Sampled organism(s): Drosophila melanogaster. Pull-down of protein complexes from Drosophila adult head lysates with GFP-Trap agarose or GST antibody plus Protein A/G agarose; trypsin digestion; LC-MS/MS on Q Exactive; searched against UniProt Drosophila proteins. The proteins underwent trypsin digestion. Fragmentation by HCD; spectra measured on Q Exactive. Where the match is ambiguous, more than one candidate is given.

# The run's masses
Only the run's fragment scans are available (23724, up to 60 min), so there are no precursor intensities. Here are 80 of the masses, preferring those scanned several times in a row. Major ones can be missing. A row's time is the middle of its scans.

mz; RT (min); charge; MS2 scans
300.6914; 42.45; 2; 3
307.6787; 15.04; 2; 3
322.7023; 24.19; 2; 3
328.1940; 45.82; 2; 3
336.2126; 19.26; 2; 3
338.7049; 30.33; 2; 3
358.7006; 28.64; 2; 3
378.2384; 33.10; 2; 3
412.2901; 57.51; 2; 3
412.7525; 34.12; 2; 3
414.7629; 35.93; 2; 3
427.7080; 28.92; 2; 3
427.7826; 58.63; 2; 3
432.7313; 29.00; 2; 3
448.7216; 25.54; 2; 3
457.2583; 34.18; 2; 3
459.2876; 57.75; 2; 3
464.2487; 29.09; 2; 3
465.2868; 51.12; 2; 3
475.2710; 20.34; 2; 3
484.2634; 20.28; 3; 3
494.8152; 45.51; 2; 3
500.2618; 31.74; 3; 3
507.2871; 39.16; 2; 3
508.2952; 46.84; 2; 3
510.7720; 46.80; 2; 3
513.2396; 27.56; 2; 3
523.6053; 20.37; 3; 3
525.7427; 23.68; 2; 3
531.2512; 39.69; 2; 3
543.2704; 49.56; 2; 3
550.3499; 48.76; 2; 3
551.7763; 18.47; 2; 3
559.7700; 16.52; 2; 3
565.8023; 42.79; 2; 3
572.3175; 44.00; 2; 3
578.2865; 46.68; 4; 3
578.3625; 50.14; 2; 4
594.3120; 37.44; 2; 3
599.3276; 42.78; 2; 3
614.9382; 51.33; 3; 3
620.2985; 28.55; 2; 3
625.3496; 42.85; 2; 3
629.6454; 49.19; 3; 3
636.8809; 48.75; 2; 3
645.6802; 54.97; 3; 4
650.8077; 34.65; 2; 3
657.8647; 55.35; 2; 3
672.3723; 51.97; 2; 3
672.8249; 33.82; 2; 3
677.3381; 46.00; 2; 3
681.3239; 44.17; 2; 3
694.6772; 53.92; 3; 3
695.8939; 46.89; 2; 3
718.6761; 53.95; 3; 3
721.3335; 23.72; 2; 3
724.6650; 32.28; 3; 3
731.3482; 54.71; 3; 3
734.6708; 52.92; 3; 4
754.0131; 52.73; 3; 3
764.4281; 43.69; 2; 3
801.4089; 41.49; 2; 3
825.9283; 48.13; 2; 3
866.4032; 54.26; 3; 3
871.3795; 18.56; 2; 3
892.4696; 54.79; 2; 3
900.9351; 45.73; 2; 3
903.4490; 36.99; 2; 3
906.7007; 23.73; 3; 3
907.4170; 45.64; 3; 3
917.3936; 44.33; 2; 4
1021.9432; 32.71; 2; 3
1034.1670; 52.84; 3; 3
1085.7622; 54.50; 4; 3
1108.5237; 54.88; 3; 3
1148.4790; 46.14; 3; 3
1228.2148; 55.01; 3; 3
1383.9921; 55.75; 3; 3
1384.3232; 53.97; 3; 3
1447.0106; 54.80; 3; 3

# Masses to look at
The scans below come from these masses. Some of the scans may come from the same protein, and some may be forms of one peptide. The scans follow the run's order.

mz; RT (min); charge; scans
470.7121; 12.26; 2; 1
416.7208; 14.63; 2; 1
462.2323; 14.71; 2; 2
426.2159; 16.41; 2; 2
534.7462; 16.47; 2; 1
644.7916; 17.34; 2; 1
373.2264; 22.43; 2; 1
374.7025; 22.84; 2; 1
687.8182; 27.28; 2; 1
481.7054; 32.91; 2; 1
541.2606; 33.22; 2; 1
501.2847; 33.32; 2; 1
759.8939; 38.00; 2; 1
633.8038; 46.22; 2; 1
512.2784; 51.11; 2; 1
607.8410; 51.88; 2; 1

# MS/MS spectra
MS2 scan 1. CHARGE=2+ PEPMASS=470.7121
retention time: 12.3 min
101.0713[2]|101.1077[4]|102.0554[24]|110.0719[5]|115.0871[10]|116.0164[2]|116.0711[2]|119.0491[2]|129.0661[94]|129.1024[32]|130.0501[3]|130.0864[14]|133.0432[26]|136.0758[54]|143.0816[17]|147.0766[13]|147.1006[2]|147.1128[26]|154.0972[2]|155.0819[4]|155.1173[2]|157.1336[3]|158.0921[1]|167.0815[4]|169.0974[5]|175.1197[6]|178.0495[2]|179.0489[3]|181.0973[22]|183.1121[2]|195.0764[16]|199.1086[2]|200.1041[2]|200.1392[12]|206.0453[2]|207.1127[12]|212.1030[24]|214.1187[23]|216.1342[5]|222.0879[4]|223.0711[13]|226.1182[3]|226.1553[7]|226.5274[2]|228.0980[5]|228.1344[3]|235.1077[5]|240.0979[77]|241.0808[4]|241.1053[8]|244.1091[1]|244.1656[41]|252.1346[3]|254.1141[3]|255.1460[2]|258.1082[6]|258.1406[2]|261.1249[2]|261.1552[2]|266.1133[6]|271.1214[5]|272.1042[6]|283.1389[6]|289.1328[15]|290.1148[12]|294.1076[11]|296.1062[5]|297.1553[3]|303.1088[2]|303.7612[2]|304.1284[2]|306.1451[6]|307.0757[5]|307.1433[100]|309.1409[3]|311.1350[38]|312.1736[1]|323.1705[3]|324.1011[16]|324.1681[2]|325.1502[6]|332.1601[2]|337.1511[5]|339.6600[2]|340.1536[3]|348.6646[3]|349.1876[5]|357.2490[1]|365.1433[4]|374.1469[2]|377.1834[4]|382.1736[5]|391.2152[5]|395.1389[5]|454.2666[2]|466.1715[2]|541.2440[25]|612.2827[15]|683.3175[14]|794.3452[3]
Likeliest peptide: EQAAAYC(+57.02)K
Confidence: 99%
Fragment matches: y2 = 307.1433; b2-H2O = 240.0979; imm Y = 136.0758; b3-H2O = 311.1350; y1-H2O = 129.1024; imm C(cam) = 133.0432; y1 = 147.1128; y4 = 541.2440; a1 = 102.0554; int AAA = 214.1187; int AA = 143.0816; int YC(+57.02) = 324.1011; y5 = 612.2827; y2-H2O = 289.1328; y1-NH3 = 130.0864; y6 = 683.3175; y2-NH3 = 290.1148; int AY-CO = 207.1127; int AA-CO = 115.0871; b2 = 258.1082; int AAY = 306.1451; int AYC(+57.02) = 395.1389; int YC(+57.02)-CO = 296.1062; int AY = 235.1077; b4-H2O = 382.1736; b2-NH3 = 241.0808; imm K = 101.1077; int AAAY = 377.1834; y7-NH3 = 794.3452; imm Q = 101.0713; int AAYC(+57.02) = 466.1715; int QA = 200.1041

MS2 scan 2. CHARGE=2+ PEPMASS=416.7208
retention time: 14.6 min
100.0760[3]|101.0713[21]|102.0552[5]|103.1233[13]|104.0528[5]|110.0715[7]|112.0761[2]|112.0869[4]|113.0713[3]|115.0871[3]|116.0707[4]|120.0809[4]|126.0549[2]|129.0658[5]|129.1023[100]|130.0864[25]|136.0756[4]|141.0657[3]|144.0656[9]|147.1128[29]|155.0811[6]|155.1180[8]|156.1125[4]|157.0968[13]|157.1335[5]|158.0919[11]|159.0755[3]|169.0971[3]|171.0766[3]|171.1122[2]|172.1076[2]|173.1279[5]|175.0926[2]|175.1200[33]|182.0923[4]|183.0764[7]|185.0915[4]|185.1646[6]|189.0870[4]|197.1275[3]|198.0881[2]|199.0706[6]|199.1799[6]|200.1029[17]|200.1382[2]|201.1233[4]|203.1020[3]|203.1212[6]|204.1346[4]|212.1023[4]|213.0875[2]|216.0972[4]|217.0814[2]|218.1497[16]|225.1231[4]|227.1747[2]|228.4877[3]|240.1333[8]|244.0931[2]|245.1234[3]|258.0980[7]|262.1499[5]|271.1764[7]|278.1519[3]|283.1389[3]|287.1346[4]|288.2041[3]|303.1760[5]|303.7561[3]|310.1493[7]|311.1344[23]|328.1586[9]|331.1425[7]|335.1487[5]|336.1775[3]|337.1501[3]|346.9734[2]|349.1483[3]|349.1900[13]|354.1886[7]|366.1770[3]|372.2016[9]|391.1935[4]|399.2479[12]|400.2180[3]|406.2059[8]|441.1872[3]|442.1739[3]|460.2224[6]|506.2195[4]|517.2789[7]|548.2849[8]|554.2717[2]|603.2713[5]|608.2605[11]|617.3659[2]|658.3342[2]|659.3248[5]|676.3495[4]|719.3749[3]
Likeliest peptide: GVQAQMAK
Confidence: 99%
Fragment matches: a2 = 129.1023; y1 = 147.1128; y1-NH3 = 130.0864; imm Q = 101.0713; y2 = 218.1497; y3 = 349.1900; b2 = 157.0968; int QAQ = 328.1586; y5 = 548.2849; int AQM = 331.1425; y4-NH3 = 460.2224; imm M = 104.0528; y6 = 676.3495; y2-NH3 = 201.1233; y2-H2O = 200.1382

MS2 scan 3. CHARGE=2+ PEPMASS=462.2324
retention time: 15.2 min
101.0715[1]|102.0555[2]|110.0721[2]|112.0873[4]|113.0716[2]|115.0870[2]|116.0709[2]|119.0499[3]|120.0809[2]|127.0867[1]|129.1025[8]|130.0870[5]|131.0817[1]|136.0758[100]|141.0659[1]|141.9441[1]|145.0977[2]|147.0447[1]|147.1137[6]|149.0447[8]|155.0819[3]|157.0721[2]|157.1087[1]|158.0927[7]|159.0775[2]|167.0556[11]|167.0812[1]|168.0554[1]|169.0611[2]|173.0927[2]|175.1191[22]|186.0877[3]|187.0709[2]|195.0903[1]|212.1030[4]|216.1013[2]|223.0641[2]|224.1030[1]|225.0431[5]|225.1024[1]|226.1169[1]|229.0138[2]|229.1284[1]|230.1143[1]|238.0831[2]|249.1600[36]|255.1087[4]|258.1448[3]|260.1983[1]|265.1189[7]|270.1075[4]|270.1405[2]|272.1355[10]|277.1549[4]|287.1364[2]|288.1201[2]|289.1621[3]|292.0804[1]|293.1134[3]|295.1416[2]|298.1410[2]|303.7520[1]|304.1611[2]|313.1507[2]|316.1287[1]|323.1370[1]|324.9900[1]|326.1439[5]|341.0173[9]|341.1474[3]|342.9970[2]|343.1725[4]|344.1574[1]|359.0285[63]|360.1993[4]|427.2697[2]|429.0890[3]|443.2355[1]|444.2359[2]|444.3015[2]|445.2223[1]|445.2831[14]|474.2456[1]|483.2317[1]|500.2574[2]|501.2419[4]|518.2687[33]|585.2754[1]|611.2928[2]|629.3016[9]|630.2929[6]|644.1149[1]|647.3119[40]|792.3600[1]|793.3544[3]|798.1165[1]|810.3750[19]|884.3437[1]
Likeliest peptide: IYEGTANR
Confidence: 99%
Fragment matches: imm Y = 136.0758; y6 = 647.3119; a2 = 249.1600; y5 = 518.2687; y1 = 175.1191; y7 = 810.3750; y2-NH3 = 272.1355; y6-H2O = 629.3016; y1-NH3 = 158.0927; int YE-CO = 265.1189; y3 = 360.1993; b2 = 277.1549; int GTA-H2O = 212.1030; imm R-NH3 = 112.0873; int EGT-H2O = 270.1075; y3-NH3 = 343.1725; y5-NH3 = 501.2419; y7-NH3 = 793.3544; y2 = 289.1621; int YE = 293.1134; int TA-H2O = 155.0819; int AN = 186.0877; int TA-CO = 145.0977; int TA = 173.0927; y5-H2O = 500.2574; int EG = 187.0709; imm E = 102.0555; int GT = 159.0775; int EGT = 288.1201; int EG-H2O = 169.0611; int TAN = 287.1364; int GTA = 230.1143; y4-H2O = 443.2355; y1-H2O = 157.1087; y7-H2O = 792.3600; int GT-H2O = 141.0659; int GTAN = 344.1574; int GT-CO = 131.0817

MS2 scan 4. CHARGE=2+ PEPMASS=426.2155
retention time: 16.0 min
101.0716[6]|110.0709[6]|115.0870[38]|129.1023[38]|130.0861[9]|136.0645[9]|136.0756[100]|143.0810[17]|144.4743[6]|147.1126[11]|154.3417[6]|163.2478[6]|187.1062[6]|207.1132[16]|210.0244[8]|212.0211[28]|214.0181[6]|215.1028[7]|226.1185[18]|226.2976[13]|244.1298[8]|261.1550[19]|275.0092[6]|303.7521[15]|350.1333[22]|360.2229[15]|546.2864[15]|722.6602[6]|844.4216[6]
Likeliest peptide: AAYADVNK
Confidence: 99%
Fragment matches: imm Y = 136.0756; a2 = 115.0870; y1-H2O = 129.1023; int YAD = 350.1333; y2 = 261.1550; b2 = 143.0810; y3 = 360.2229; y5 = 546.2864; y1 = 147.1126; y1-NH3 = 130.0861; y2-NH3 = 244.1298; int DV = 215.1028; int DV-CO = 187.1062

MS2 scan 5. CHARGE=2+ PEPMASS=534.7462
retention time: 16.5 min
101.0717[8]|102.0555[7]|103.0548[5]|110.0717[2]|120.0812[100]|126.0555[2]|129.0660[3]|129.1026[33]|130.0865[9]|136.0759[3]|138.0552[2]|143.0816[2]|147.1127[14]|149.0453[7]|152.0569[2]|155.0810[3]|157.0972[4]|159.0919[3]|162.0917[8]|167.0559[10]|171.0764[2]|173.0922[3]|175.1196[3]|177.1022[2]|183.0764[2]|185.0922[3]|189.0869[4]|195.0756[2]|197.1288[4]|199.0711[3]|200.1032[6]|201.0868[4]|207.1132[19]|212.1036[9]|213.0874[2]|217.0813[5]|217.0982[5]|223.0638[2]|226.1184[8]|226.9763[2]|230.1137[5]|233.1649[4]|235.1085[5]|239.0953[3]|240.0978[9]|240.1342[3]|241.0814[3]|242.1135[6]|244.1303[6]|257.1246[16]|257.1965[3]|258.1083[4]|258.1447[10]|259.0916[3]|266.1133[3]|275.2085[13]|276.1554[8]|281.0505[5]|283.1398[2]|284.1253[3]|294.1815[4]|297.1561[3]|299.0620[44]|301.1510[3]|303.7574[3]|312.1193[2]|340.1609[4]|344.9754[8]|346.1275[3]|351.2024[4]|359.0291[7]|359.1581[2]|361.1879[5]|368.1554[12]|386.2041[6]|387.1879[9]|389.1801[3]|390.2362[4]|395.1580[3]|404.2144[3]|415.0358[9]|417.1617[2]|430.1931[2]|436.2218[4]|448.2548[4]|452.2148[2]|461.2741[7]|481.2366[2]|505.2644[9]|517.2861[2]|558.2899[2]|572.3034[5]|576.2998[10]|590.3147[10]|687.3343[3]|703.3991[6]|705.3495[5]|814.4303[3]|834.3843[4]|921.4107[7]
Likeliest peptide: FSEEATQEK
Confidence: 99%
Fragment matches: imm F = 120.0812; y1-H2O = 129.1026; a2 = 207.1132; y1 = 147.1127; y5 = 576.2998; y2-H2O = 258.1447; y1-NH3 = 130.0865; y4 = 505.2644; y3-NH3 = 387.1879; y2 = 276.1554; imm Q = 101.0717; imm E = 102.0555; y8 = 921.4107; y3-H2O = 386.2041; y4-H2O^2 = 244.1303; b2-H2O = 217.0982; b2 = 235.1085; y7 = 834.3843; int SEE = 346.1275; y6-H2O = 687.3343; y3 = 404.2144; int ATQ = 301.1510; int TQE = 359.1581; y5-H2O = 558.2899; int ATQ-H2O = 283.1398; int EATQ = 430.1931; int SEEA = 417.1617

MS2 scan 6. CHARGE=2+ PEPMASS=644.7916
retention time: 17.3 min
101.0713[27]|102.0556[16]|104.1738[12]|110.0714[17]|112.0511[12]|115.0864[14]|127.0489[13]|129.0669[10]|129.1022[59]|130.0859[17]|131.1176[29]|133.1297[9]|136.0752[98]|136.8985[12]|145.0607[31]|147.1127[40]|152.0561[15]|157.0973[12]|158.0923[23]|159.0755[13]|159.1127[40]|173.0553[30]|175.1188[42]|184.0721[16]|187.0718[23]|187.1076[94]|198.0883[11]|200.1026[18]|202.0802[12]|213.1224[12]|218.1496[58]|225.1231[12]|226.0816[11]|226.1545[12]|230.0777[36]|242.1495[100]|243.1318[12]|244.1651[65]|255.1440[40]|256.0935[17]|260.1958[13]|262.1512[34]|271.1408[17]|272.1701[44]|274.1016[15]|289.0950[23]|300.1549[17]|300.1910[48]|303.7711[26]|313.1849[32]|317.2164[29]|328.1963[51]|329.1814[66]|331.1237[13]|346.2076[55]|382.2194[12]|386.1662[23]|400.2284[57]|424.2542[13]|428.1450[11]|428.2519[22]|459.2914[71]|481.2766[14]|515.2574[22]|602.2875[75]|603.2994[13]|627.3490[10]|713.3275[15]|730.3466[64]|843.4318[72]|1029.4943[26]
Likeliest peptide: DGSGELQSDQPR
Confidence: 99%
Fragment matches: y5 = 602.2875; y7 = 843.4318; int LQS = 329.1814; y6 = 730.3466; y3 = 400.2284; y2 = 272.1701; y1 = 175.1188; y2-NH3 = 255.1440; a2 = 145.0607; b2 = 173.0553; imm Q = 101.0713; y9 = 1029.4943; y1-NH3 = 158.0923; y4 = 515.2574; int SGE-H2O = 256.0935; int GEL = 300.1549; int GSG-H2O = 184.0721; imm E = 102.0556; int SGE = 274.1016; int QSD = 331.1237; y3-H2O = 382.2194; int GSG = 202.0802; b5-H2O = 428.1450

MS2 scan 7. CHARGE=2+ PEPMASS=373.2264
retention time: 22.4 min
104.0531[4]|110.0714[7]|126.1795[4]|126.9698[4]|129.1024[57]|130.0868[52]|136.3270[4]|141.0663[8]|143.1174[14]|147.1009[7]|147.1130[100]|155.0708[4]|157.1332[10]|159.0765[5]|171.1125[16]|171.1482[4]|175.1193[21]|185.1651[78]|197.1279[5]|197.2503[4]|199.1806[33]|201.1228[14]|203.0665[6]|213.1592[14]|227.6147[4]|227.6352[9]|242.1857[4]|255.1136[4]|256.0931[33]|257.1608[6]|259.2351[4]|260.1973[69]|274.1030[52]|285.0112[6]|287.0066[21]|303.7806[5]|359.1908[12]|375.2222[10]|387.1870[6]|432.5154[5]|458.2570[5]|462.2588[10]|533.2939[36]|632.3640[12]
Likeliest peptide: IVASDIK
Confidence: 99%
Fragment matches: y1 = 147.1130; a2 = 185.1651; y2 = 260.1973; y1-H2O = 129.1024; int ASD = 274.1030; y1-NH3 = 130.0868; y5 = 533.2939; int ASD-H2O = 256.0931; int VA = 171.1125; b2 = 213.1592; int VA-CO = 143.1174; y6 = 632.3640; y3 = 375.2222; y4 = 462.2588; int AS-H2O = 141.0663; int SD = 203.0665; int ASDI = 387.1870; int AS = 159.0765; y2-H2O = 242.1857

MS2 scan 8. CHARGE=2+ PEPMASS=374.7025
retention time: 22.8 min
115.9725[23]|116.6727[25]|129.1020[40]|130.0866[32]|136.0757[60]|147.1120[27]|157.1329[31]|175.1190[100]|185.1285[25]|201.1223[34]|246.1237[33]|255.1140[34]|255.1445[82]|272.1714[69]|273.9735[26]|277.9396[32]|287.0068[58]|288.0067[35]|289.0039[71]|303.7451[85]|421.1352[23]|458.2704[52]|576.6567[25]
Likeliest peptide: none found

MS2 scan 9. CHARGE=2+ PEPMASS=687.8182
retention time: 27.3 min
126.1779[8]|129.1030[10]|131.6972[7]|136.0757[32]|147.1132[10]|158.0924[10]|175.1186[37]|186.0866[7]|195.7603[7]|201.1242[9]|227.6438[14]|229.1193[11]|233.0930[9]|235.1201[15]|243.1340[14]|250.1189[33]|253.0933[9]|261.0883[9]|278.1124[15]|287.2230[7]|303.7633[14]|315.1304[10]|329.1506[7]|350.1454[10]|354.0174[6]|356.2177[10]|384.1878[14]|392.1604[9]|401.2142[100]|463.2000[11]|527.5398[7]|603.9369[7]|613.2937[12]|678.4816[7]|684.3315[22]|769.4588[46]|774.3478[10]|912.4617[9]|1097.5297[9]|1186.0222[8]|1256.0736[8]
Likeliest peptide: NYNAEVAPDPER
Confidence: 99%
Fragment matches: y3 = 401.2142; y1 = 175.1186; a2 = 250.1189; imm Y = 136.0757; y6 = 684.3315; b2 = 278.1124; y3-NH3 = 384.1878; y5 = 613.2937; int EV = 229.1193; b4 = 463.2000; y1-NH3 = 158.0924; int NAE = 315.1304; int EV-CO = 201.1242; b3 = 392.1604; y10 = 1097.5297; b2-NH3 = 261.0883; int NA = 186.0866

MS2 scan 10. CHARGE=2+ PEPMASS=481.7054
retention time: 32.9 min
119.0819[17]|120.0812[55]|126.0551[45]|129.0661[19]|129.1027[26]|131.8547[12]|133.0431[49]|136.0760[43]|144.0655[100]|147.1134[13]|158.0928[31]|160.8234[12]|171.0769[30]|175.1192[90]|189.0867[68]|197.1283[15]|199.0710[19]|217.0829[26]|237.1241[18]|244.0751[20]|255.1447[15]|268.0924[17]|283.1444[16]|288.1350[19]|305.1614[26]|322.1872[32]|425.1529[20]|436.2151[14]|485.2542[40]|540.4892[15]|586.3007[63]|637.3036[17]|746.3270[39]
Likeliest peptide: DTC(+57.02)TYFR
Confidence: 99%
Fragment matches: y1 = 175.1192; a2 = 189.0867; y4 = 586.3007; imm F = 120.0812; imm C(cam) = 133.0431; imm Y = 136.0760; y3 = 485.2542; y5 = 746.3270; y2 = 322.1872; y1-NH3 = 158.0928; b2 = 217.0829; y2-NH3 = 305.1614; int C(+57.02)TY = 425.1529; b2-H2O = 199.0710

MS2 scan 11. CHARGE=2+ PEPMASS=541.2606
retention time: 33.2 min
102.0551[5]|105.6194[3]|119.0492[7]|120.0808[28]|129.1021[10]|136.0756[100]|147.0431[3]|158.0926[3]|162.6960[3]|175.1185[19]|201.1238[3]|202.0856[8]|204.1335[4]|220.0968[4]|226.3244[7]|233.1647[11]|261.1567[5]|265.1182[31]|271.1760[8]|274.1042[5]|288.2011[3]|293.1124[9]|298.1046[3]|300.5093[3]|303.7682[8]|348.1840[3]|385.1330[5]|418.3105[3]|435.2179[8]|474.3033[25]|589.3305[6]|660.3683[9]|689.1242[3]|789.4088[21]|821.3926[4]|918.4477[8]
Likeliest peptide: YEEADSVLR
Confidence: 99%
Fragment matches: imm Y = 136.0756; a2 = 265.1182; y4 = 474.3033; y7 = 789.4088; y1 = 175.1185; b2 = 293.1124; y6 = 660.3683; y8 = 918.4477; y2-NH3 = 271.1760; y5 = 589.3305; int ADS = 274.1042; imm E = 102.0551; y1-NH3 = 158.0926; y2 = 288.2011

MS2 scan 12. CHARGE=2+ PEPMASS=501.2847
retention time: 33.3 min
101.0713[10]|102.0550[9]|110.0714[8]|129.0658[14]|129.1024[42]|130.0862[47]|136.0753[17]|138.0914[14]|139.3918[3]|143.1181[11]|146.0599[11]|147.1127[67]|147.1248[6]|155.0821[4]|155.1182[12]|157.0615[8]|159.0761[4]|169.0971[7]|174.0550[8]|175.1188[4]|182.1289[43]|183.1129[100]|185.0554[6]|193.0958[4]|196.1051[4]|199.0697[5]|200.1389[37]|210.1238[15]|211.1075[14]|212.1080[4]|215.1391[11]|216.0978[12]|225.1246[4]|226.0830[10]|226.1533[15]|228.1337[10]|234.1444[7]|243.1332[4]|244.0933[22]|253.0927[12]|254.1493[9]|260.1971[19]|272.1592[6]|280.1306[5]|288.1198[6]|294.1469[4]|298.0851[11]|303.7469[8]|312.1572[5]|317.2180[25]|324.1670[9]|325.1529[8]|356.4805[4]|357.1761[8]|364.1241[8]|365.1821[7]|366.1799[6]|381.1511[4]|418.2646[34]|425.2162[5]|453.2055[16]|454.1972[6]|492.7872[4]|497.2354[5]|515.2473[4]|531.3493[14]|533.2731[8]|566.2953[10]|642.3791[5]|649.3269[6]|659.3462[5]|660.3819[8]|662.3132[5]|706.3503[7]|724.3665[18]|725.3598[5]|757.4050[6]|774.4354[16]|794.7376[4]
Likeliest peptide: QVNELTGIK
Confidence: 99%
Fragment matches: y1 = 147.1127; y1-NH3 = 130.0862; y1-H2O = 129.1024; a2 = 200.1389; y4 = 418.2646; y3 = 317.2180; int NE = 244.0933; y2 = 260.1971; b7-H2O = 724.3665; y7 = 774.4354; b4-H2O = 453.2055; b2-H2O = 210.1238; b2-NH3 = 211.1075; y5 = 531.3493; int NE-CO = 216.0978; int LT = 215.1391; a1 = 101.0713; b5-H2O = 566.2953; b2 = 228.1337; int NE-H2O = 226.0830; int LTG-H2O = 254.1493; imm E = 102.0550; b3-H2O = 324.1670; b3-NH3 = 325.1529; int NEL = 357.1761; b4-NH3 = 454.1972; int LTG = 272.1592; y7-NH3 = 757.4050; y6-H2O = 642.3791; int EL = 243.1332; int TG = 159.0761; int EL-H2O = 225.1246

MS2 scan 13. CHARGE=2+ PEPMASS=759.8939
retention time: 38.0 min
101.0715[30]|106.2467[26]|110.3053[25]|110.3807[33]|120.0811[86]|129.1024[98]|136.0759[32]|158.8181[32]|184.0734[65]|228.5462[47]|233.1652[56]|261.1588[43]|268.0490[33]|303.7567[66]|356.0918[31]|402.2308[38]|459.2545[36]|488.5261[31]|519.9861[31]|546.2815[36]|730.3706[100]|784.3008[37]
Likeliest peptide: FLTEQGLPSSGPASK
Confidence: 90%
Fragment matches: y8 = 730.3706; y1-H2O = 129.1024; imm F = 120.0811; a2 = 233.1652; b2 = 261.1588; y4 = 402.2308; y5 = 459.2545; y6 = 546.2815; imm Q = 101.0715

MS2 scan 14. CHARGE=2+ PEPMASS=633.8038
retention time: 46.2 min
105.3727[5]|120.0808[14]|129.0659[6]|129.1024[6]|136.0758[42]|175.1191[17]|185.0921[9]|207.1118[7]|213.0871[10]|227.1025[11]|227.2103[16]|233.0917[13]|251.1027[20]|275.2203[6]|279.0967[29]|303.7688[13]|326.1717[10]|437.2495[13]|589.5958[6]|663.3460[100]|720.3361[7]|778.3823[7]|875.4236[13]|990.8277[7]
Likeliest peptide: YDLPDPEVYR
Confidence: 99%
Fragment matches: y5 = 663.3460; imm Y = 136.0758; b2 = 279.0967; a2 = 251.1027; y1 = 175.1191; y3 = 437.2495; y7 = 875.4236; int PE = 227.1025; int DLP = 326.1717; int PD = 213.0871; int PD-CO = 185.0921

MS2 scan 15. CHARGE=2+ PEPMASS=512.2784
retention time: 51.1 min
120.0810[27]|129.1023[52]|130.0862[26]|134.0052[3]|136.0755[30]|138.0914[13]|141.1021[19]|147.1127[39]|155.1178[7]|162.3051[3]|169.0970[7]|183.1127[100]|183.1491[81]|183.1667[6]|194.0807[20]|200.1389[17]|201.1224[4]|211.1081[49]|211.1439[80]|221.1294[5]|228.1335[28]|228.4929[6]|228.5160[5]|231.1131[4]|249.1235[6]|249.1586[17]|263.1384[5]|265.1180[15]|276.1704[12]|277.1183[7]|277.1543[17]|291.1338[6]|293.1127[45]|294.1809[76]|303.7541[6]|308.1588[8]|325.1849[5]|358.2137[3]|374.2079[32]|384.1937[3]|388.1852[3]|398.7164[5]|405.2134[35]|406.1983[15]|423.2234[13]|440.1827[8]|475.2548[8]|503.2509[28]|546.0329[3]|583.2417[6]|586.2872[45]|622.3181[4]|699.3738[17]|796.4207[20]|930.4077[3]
Likeliest peptide: LNPLYEFK
Confidence: 99%
Fragment matches: int PL-CO = 183.1491; int PL = 211.1439; y2 = 294.1809; y1-H2O = 129.1023; b2-NH3 = 211.1081; y4 = 586.2872; int YE = 293.1127; y1 = 147.1127; y3-H2O = 405.2134; int PLY = 374.2079; imm Y = 136.0755; b2 = 228.1335; int PLYE = 503.2509; imm F = 120.0810; y1-NH3 = 130.0862; y6 = 796.4207; y2-NH3 = 277.1543; a2 = 200.1389; y5 = 699.3738; int YE-CO = 265.1180; y3-NH3 = 406.1983; y3 = 423.2234; y2-H2O = 276.1704; b3-NH3 = 308.1588; int YEF = 440.1827; int EF = 277.1183; int EF-CO = 249.1235; b3 = 325.1849; y6^2 = 398.7164

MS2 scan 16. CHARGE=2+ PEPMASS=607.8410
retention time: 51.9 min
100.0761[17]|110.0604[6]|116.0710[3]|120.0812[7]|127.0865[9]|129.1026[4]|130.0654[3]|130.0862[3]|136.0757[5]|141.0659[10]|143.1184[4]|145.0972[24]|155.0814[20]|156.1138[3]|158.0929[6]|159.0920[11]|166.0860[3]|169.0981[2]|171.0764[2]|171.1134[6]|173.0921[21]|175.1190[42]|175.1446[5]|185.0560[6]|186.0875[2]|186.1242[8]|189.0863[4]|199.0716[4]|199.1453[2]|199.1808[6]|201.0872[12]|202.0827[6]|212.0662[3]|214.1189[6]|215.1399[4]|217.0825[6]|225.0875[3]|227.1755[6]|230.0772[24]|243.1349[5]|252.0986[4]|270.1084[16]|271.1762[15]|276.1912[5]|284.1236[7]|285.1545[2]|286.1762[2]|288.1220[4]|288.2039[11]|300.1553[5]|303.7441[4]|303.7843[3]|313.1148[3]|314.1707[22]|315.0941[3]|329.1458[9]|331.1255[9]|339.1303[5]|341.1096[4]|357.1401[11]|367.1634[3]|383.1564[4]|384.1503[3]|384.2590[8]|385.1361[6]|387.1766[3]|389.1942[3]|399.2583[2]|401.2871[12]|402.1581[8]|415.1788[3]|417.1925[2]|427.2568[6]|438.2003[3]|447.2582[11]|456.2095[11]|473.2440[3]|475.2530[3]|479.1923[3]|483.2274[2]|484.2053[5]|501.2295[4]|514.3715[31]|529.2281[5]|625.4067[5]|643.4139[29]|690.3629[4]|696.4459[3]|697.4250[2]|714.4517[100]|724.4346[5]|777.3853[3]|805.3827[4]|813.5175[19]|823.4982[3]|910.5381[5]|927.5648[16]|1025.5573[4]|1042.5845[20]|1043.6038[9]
Likeliest peptide: ATDNVAEIILR
Confidence: 99%
Fragment matches: y6 = 714.4517; y1 = 175.1190; y4 = 514.3715; y5 = 643.4139; a2 = 145.0972; int DN = 230.0772; int AEI = 314.1707; b2 = 173.0921; b2-H2O = 155.0814; y9 = 1042.5845; y7 = 813.5175; b3-H2O = 270.1084; y8 = 927.5648; y2-NH3 = 271.1762; y3 = 401.2871; int AE = 201.0872; y2 = 288.2039; int DNV = 329.1458; int TDN = 331.1255; b4 = 402.1581; int NV-CO = 186.1242; y3-NH3 = 384.2590; int II = 227.1755; y1-NH3 = 158.0929; b4-NH3 = 385.1361; int DN-CO = 202.0827; int AEII = 427.2568; int II-CO = 199.1808; int NV = 214.1189; int VA = 171.1134; int TD = 217.0825; b5-NH3 = 484.2053; y8-NH3 = 910.5381; int EI = 243.1349; int VAE = 300.1553; y5-H2O = 625.4067; y9-NH3 = 1025.5573; int TD-CO = 189.0863; int TD-H2O = 199.0716; int VA-CO = 143.1184; b3 = 288.1220; int EI-CO = 215.1399; b5 = 501.2295; b4-H2O = 384.1503; int TDN-H2O = 313.1148; y6-H2O = 696.4459; y6-NH3 = 697.4250; int NVA = 285.1545; b5-H2O = 483.2274

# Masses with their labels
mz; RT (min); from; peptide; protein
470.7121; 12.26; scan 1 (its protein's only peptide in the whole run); EQAAAYC(+57.02)K; Sps1 (rests on one peptide)
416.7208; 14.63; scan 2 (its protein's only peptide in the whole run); GVQAQMAK; shep (rests on one peptide)
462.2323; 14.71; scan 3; IYEGTANR; AsnRS
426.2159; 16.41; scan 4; AAYADVNK; Srp72
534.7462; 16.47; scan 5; FSEEATQEK; scrib
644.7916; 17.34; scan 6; DGSGELQSDQPR; tmn
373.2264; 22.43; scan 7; IVASDIK; epsilonCOP
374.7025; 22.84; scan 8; unlabelled; -
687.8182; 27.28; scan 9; NYNAEVAPDPER; Srp72
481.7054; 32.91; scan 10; DTC(+57.02)TYFR; tmn
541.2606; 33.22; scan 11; YEEADSVLR; epsilonCOP
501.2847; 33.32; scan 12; QVNELTGIK; Rpt1
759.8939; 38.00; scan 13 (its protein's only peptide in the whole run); FLTEQGLPSSGPASK; emei (rests on one peptide)
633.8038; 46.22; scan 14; YDLPDPEVYR; tmn
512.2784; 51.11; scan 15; LNPLYEFK; tmn
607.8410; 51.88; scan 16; ATDNVAEIILR; tmn

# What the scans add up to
- Scans 4 and 9: 2 peptides of Signal recognition particle subunit SRP72 (Srp72, Q5BHY9). These scans cover residues 14-21 and 560-571 of its 650 residues.
- Scans 6, 10, 14, 15 and 16: 5 peptides of RE20510p (tmn, Q8I0D4). These scans cover residues 53-64, 527-537, 870-879, 884-891 and 895-901 of its 952 residues.
- Scans 7 and 11: 2 peptides of Coatomer subunit epsilon (epsilonCOP, Q9Y0Y5). These scans cover residues 60-66 and 223-231 of its 306 residues.